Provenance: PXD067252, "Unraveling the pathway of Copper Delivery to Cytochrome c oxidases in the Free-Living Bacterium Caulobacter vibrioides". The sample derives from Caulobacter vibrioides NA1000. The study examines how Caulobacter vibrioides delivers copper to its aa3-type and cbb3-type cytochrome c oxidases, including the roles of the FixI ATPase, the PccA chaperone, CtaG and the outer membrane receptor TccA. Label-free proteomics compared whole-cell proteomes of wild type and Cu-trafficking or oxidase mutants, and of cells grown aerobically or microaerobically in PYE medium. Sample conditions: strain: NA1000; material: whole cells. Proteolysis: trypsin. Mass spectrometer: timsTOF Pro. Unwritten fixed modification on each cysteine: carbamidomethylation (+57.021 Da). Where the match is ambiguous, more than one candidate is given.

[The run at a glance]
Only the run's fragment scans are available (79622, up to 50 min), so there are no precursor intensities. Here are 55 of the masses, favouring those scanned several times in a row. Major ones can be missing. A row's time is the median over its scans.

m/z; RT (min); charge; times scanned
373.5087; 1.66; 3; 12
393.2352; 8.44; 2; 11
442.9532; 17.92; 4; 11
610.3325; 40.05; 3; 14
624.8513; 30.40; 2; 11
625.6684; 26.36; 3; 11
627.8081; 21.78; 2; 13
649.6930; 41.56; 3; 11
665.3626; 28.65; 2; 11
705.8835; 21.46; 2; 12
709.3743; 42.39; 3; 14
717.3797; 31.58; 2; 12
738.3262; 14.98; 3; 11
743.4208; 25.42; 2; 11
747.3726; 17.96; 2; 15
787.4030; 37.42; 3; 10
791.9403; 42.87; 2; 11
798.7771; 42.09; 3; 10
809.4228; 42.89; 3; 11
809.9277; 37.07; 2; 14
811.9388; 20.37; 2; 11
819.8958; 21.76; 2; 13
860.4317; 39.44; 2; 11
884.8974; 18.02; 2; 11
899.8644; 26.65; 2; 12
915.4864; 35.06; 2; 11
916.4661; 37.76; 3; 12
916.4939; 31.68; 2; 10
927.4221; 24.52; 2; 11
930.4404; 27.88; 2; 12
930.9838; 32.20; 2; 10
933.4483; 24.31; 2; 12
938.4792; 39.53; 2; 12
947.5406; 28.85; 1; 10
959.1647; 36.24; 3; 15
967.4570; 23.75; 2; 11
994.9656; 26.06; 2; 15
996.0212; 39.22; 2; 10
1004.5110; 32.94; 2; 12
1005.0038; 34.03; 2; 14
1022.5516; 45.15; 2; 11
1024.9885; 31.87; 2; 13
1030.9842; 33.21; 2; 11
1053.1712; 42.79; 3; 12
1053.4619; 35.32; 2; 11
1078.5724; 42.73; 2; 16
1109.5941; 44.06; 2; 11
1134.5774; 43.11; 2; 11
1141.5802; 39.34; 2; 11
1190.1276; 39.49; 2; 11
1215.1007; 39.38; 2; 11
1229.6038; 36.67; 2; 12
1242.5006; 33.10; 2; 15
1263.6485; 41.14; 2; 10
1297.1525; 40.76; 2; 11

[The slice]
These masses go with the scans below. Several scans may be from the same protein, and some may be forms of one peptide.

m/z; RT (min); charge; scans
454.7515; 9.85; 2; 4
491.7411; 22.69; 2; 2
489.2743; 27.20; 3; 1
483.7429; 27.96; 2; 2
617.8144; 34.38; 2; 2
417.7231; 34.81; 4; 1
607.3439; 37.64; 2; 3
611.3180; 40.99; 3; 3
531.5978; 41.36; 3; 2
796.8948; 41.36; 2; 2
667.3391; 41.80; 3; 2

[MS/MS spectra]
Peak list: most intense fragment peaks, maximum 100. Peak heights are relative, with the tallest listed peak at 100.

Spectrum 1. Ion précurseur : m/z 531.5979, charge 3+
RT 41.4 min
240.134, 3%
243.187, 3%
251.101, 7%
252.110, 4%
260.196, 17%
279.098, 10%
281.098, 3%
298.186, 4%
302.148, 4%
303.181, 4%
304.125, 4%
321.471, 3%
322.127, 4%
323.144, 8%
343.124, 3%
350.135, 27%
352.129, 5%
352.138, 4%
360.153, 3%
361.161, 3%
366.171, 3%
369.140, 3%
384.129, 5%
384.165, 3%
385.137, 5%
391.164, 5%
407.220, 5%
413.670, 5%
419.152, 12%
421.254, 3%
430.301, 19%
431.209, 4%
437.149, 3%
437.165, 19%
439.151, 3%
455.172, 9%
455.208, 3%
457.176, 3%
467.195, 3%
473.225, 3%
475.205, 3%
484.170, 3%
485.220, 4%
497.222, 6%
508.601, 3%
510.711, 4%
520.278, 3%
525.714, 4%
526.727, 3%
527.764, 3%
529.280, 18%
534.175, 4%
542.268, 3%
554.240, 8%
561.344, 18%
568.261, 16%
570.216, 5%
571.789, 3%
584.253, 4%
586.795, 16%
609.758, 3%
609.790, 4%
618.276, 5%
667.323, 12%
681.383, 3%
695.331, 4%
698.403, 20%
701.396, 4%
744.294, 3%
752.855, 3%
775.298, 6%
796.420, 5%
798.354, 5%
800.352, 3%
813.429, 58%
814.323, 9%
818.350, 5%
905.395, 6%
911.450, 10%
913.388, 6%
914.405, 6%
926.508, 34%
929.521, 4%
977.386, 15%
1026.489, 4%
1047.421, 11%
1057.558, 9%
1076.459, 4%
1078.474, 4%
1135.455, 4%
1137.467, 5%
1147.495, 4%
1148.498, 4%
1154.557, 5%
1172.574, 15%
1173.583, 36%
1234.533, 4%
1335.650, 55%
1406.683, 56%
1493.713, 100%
Proposed sequence: VSAYDMLDHMAVLK [very high, 99%]
Assignments:
mz,ion
240.134,b3-H2O
251.101,internal YD-CO
260.196,y2
279.098,internal YD
350.135,internal AYD
407.220,y7++
430.301,y4
437.165,internal SAYD
455.172,internal DHMA
497.222,internal MLDH
520.278,y9-H2O++
529.280,y9++
561.344,y5
586.795,y10++
681.383,y6-NH3
695.331,y12-NH3++
698.403,y6
813.429,y7
926.508,y8
1057.558,y9
1154.557,y10-H2O
1172.574,y10
1234.533,b11
1335.650,y11
1406.683,y12
1493.713,y13

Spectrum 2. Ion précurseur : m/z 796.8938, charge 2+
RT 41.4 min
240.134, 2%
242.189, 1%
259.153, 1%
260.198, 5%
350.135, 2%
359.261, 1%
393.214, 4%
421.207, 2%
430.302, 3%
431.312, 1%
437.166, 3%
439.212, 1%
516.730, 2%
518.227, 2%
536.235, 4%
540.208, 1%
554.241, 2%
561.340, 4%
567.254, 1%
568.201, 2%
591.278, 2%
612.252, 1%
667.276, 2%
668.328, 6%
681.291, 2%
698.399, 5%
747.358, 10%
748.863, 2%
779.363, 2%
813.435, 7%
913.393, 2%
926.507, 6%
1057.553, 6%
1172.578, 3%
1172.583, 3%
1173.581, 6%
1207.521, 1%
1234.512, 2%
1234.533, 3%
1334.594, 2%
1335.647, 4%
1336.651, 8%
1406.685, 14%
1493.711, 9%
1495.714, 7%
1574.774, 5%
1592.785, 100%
The same neutral mass as scan 1, in a different charge state and at about the same time. The peaks in common include that scan's y6, y7, y8, y9, y10, y11, y12 and y13.
Proposed sequence: VSAYDMLDHMAVLK [very high, 99%]
Assignments:
mz,ion
240.134,b3-H2O
260.198,y2
350.135,internal AYD
359.261,y3
393.214,a4
421.207,b4
430.302,y4
437.166,internal SAYD
439.212,internal HMAV
516.730,b9++
518.227,b5-H2O
536.235,b5
561.340,y5
667.276,b6
668.328,y11++
698.399,y6
747.358,y13++
813.435,y7
926.507,y8
1057.553,y9
1172.578,y10
1234.533,b11
1335.647,y11
1406.685,y12
1493.711,y13
1592.785,precursor

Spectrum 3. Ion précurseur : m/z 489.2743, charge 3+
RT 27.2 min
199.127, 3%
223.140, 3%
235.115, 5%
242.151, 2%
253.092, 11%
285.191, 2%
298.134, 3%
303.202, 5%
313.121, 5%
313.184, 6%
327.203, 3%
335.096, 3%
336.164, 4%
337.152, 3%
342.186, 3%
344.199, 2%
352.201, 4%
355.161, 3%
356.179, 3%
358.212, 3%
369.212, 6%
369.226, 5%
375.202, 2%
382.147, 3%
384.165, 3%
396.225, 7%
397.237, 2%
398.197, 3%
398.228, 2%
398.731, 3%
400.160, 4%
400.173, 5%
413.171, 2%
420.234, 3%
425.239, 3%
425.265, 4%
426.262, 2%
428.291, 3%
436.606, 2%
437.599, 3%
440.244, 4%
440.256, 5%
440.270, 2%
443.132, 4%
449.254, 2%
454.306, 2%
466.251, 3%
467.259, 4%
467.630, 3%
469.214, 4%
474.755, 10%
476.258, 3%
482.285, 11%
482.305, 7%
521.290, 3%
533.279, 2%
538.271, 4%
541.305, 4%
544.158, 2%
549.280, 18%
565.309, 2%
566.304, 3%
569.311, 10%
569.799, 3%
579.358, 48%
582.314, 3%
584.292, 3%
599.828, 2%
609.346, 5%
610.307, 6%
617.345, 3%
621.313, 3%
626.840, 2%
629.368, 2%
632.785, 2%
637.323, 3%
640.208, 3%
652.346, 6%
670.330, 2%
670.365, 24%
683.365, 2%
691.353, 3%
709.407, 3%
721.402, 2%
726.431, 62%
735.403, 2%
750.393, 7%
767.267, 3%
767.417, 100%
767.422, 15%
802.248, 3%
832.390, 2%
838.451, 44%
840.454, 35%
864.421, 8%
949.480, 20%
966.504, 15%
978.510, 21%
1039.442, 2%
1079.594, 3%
Proposed sequence: TIATLQAPTSGHIR [very high, 99%]
Assignments:
mz,ion
369.212,b4-H2O
375.202,y7-H2O++
425.265,y3
474.755,y9-H2O++
482.285,y4
482.305,b5-H2O
569.311,y5
582.314,y11-NH3++
617.345,y12-H2O++
652.346,y6-H2O
670.365,y6
750.393,y7-NH3
767.417,y7
838.451,y8
949.480,y9-NH3
966.504,y9
1079.594,y10
Another precursor seems to contribute: HDFPLPPR (2+), giving b2 253.092, y3 369.226, b3 400.160, y5 579.358, y6 726.431

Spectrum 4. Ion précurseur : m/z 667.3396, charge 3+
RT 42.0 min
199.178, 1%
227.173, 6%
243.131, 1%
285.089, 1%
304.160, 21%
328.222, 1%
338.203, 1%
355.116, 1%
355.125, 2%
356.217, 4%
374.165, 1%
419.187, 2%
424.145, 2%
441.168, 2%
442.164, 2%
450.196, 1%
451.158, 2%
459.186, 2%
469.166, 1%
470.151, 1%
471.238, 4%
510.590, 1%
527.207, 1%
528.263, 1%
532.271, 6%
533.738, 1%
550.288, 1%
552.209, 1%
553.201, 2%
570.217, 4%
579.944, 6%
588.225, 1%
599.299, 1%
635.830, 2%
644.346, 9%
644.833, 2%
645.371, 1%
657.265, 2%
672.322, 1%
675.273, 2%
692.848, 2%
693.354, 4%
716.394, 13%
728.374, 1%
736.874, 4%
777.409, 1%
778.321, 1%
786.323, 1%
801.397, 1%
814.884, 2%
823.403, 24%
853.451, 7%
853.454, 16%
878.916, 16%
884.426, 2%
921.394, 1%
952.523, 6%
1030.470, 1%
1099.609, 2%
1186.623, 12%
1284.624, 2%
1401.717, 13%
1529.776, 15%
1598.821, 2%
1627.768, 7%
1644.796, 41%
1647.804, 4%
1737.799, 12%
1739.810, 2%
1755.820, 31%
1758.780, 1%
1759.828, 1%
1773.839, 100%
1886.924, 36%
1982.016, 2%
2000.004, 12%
Proposed sequence: not identified

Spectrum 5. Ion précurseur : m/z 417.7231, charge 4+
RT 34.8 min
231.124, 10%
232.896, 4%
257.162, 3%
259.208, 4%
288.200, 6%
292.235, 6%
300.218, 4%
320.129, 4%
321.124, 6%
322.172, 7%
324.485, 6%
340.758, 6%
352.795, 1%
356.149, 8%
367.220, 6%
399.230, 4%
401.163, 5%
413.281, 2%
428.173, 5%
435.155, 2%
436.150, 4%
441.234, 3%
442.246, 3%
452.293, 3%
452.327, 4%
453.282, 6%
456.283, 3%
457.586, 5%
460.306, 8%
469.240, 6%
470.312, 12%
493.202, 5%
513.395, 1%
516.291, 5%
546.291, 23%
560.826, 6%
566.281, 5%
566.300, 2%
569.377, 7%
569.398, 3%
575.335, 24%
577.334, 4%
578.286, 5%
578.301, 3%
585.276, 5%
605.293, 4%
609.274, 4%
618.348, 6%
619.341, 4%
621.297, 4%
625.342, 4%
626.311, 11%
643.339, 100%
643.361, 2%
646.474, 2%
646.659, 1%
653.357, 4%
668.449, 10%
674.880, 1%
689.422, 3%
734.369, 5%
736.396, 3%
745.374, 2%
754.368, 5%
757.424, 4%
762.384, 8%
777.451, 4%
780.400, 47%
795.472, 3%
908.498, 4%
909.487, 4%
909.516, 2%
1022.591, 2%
Proposed sequence: FGDIDVLKHPEELR [very high, 99%]
Assignments:
mz,ion
288.200,y2
320.129,b3
322.172,y5++
399.230,y3-H2O
401.163,internal GDID
456.283,internal DVLK
493.202,internal HPEE
546.291,y4
560.826,y9++
618.348,y10++
625.342,y5-H2O
626.311,b11++
643.339,y5
674.880,y11++
762.384,y6-H2O
780.400,y6
908.498,y7

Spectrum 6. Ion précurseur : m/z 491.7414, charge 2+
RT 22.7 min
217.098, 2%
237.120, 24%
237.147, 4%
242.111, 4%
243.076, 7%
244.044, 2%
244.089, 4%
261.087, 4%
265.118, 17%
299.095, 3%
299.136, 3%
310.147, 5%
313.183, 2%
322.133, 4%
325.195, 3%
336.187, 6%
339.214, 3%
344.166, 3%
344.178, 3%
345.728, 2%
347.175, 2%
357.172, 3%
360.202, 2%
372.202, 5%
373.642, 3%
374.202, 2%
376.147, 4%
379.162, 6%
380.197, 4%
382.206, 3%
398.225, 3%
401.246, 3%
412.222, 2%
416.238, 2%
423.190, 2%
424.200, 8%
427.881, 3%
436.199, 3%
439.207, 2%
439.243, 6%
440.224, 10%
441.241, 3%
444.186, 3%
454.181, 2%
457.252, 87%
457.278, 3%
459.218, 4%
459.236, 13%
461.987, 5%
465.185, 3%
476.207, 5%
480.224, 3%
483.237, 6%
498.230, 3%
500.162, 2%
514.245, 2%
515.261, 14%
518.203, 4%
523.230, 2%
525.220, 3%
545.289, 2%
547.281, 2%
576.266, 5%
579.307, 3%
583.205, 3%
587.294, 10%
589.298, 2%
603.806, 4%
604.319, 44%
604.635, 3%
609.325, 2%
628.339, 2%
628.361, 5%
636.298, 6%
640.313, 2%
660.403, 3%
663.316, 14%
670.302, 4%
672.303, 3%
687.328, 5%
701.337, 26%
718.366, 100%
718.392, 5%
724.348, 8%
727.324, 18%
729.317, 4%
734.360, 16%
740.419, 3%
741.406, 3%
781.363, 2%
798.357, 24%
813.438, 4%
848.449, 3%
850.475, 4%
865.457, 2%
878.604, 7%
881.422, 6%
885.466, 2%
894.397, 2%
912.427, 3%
Proposed sequence: TYNFPQGR [high, 85%]; other [very low, 15%]
Assignments:
mz,ion
237.120,a2
265.118,b2
360.202,y3
379.162,b3
439.243,y4-H2O
440.224,y4-NH3
457.252,y4
587.294,y5-NH3
604.319,y5
701.337,y6-NH3
718.366,y6
881.422,y7
Another precursor seems to contribute: AIAGFSGGM[Oxidation]R (2+), giving y4 436.199, y5 523.230, y6 670.302, y7 727.324, y8 798.357

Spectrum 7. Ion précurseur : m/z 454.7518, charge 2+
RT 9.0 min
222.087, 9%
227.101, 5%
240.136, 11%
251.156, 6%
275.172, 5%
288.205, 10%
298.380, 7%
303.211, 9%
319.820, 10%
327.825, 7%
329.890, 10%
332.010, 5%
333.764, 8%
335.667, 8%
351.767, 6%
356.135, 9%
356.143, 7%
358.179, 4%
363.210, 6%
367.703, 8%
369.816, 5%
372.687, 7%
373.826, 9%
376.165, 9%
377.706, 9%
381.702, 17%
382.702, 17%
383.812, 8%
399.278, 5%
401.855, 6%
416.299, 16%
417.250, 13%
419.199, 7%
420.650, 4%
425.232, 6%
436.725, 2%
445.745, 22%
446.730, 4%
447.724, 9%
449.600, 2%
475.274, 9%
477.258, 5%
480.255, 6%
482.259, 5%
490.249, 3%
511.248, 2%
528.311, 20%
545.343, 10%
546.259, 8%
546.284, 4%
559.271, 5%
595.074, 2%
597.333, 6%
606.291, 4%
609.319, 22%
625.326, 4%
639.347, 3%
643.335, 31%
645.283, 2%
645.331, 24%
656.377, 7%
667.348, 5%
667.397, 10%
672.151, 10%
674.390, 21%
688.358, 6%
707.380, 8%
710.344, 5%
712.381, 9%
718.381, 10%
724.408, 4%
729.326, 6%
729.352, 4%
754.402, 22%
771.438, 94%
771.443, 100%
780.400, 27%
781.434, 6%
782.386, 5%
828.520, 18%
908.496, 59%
Proposed sequence: HPEELRK [very high, 99%]
Assignments:
mz,ion
303.211,y2
372.687,b6-H2O++
377.706,y6-NH3++
381.702,b6++
399.278,y3-NH3
416.299,y3
445.745,precursor-H2O++
528.311,y4-NH3
545.343,y4
606.291,b5
656.377,y5-H2O
674.390,y5
754.402,y6-NH3
771.438,y6
908.496,precursor

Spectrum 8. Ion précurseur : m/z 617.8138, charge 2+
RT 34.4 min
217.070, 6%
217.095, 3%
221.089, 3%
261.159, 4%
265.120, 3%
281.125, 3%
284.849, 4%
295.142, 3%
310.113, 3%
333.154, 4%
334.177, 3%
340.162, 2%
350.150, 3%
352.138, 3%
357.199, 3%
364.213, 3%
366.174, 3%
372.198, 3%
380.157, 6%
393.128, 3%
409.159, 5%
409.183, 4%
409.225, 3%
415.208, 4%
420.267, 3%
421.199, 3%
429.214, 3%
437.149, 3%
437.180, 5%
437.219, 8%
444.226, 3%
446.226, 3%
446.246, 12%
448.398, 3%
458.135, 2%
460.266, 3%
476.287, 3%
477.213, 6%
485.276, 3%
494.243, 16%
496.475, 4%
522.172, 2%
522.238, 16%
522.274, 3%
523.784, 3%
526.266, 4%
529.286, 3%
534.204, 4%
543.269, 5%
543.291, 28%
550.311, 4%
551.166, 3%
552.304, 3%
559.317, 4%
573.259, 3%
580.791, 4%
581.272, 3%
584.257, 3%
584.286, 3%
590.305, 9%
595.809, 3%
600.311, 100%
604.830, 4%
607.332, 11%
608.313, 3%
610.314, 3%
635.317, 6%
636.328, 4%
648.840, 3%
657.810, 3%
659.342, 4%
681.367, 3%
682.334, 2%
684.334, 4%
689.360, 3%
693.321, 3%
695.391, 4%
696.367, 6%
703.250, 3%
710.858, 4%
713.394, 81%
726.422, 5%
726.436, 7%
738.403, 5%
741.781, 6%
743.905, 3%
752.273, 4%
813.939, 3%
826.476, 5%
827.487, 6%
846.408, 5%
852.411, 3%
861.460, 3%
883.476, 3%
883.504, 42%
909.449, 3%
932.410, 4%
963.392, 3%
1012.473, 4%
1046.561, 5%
Proposed sequence: GMYGLLGPNGAGK [very high, 99%]
Assignments:
mz,ion
334.177,internal YGL
340.162,internal PNGA
352.138,b3
357.199,y8++
409.159,b4
429.214,y5-NH3
494.243,a5
522.238,b5
523.784,y11++
526.266,y6-NH3
543.291,y6
580.791,y12-NH3++
600.311,y7
607.332,a6
635.317,b6
696.367,y8-NH3
713.394,y8
826.476,y9
883.504,y10
1046.561,y11

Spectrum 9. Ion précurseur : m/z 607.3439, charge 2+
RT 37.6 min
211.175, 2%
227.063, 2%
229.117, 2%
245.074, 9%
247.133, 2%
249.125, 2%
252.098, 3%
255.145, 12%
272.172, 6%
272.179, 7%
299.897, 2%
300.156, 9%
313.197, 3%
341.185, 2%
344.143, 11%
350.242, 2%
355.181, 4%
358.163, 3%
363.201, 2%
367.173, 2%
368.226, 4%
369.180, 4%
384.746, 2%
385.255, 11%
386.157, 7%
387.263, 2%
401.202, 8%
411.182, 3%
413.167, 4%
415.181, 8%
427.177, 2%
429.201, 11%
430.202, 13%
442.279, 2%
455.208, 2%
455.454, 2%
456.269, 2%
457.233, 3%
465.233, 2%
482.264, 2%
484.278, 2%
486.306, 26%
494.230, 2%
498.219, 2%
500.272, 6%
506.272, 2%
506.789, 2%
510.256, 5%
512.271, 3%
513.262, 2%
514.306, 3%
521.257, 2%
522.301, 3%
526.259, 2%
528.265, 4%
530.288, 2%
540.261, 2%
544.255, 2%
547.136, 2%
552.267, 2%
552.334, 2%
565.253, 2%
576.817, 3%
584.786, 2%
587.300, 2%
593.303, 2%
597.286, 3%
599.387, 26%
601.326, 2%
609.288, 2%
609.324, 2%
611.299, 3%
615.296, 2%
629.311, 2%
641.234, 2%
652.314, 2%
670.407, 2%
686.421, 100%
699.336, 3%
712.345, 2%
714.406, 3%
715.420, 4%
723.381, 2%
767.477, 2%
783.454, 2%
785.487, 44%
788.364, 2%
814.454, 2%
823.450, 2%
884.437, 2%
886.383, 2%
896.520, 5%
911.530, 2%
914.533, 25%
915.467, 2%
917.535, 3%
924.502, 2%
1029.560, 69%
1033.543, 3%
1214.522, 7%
Proposed sequence: ALDEVSLTIPR [very high, 99%]
Assignments:
mz,ion
229.117,internal LD
255.145,y2-NH3
272.172,y2
300.156,b3
344.143,internal DEV
358.163,internal LDE
368.226,y3-NH3
385.255,y3
401.202,a4
411.182,b4-H2O
429.201,b4
457.233,internal LDEV
486.306,y4
500.272,a5
506.272,y9-H2O++
510.256,b5-H2O
528.265,b5
587.300,a6
597.286,b6-H2O
599.387,y5
615.296,b6
686.421,y6
767.477,y7-H2O
785.487,y7
896.520,y8-H2O
914.533,y8
924.502,b9-H2O
1029.560,y9

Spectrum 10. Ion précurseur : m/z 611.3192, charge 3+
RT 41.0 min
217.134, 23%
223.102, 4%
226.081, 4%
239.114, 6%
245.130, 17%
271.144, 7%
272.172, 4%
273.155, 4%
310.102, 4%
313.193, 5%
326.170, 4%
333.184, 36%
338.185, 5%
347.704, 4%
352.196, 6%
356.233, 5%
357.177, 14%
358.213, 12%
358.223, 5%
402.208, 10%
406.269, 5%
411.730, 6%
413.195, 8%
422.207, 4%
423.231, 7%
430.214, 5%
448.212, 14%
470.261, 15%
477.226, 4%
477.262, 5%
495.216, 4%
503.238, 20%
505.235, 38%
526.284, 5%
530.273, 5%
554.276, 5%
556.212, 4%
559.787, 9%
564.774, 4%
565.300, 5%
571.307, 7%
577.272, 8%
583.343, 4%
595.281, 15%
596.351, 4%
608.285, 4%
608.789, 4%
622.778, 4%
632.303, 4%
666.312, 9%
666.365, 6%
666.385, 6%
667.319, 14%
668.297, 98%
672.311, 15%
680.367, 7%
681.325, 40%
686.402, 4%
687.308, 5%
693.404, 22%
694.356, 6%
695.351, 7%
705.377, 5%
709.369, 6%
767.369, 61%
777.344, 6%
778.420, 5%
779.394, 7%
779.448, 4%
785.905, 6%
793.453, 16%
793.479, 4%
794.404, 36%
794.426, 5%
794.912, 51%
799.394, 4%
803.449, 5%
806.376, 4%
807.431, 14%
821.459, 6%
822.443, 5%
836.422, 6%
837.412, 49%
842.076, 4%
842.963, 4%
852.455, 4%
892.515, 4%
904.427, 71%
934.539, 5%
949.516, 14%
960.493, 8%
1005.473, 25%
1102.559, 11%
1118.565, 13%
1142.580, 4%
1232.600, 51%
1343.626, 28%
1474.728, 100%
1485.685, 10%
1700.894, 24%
Proposed sequence: MLIIENLTHVYGN[Deamidated]GTR [very high, 99%]
Assignments:
mz,ion
217.134,a2
239.114,internal TH
245.130,b2
333.184,y3
352.196,internal LTH
357.177,internal IEN
358.213,b3
448.212,y4
470.261,internal IIEN
503.238,y9++
505.235,y5
559.787,y10++
608.285,y11-NH3++
608.789,y11-NH3++ isotope
668.297,y6
672.311,y12-H2O++
681.325,y12++
767.369,y7
785.905,y14-NH3++
794.404,y14++
794.912,y14++ isotope
904.427,y8
1005.473,y9
1118.565,y10
1232.600,y11
1343.626,y12-H2O
1474.728,y13
1700.894,y15

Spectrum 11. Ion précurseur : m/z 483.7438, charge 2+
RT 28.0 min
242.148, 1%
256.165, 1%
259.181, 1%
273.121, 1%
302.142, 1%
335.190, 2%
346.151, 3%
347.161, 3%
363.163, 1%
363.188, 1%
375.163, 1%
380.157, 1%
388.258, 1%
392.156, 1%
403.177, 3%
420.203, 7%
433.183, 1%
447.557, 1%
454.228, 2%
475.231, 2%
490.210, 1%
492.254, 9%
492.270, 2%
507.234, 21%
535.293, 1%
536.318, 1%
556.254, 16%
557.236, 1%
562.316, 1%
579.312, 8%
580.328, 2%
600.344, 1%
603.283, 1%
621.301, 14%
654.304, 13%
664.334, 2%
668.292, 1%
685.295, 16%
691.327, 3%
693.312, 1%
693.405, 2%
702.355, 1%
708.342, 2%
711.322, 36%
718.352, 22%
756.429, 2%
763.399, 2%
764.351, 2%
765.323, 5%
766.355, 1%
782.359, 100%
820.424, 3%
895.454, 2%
Proposed sequence: AIAGFSGGMR [very high, 99%]
Assignments:
mz,ion
242.148,internal IAG
256.165,b3
346.151,y3-NH3
347.161,y7-H2O++
363.163,internal AGFS
363.188,y3
403.177,y4-NH3
420.203,y4
475.231,precursor-NH3++
490.210,y5-NH3
507.234,y5
654.304,y6
693.312,y7-H2O
711.322,y7
764.351,y8-H2O
765.323,y8-NH3
782.359,y8
895.454,y9
Another precursor seems to contribute: FGVEM[Oxidation]IGAK (2+), giving y4 388.258, y5 535.293, y6 664.334, y7 763.399, y8 820.424

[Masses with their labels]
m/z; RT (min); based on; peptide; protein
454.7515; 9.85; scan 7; HPEELRK; ABC transporter ATP-binding protein (A0A0H3CDR3)
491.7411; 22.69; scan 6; TYNFPQGR; prfA
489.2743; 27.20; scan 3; TIATLQAPTSGHIR; ABC transporter ATP-binding protein (A0A0H3CDR3)
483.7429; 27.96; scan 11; AIAGFSGGMR; ABC transporter ATP-binding protein (A0A0H3CDR3)
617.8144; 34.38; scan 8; GMYGLLGPNGAGK; ABC transporter ATP-binding protein (A0A0H3CDR3)
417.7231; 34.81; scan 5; FGDIDVLKHPEELR; ABC transporter ATP-binding protein (A0A0H3CDR3)
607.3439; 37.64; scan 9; ALDEVSLTIPR; ABC transporter ATP-binding protein (A0A0H3CDR3)
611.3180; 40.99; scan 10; MLIIENLTHVYGN[Deamidated]GTR; ABC transporter ATP-binding protein (A0A0H3CDR3)
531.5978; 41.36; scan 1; VSAYDMLDHMAVLK; ABC transporter ATP-binding protein (A0A0H3CDR3)
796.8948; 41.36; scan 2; VSAYDMLDHMAVLK; ABC transporter ATP-binding protein (A0A0H3CDR3)
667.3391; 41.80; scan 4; not assigned; -

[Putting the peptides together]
- Scans 1, 2, 3, 5, 7, 8, 9, 10 and 11: 8 peptides of ABC transporter ATP-binding protein (CCNA_03681, A0A0H3CDR3). These scans cover residues 1-40, 46-74, 89-102 and 130-139 of its 294 residues.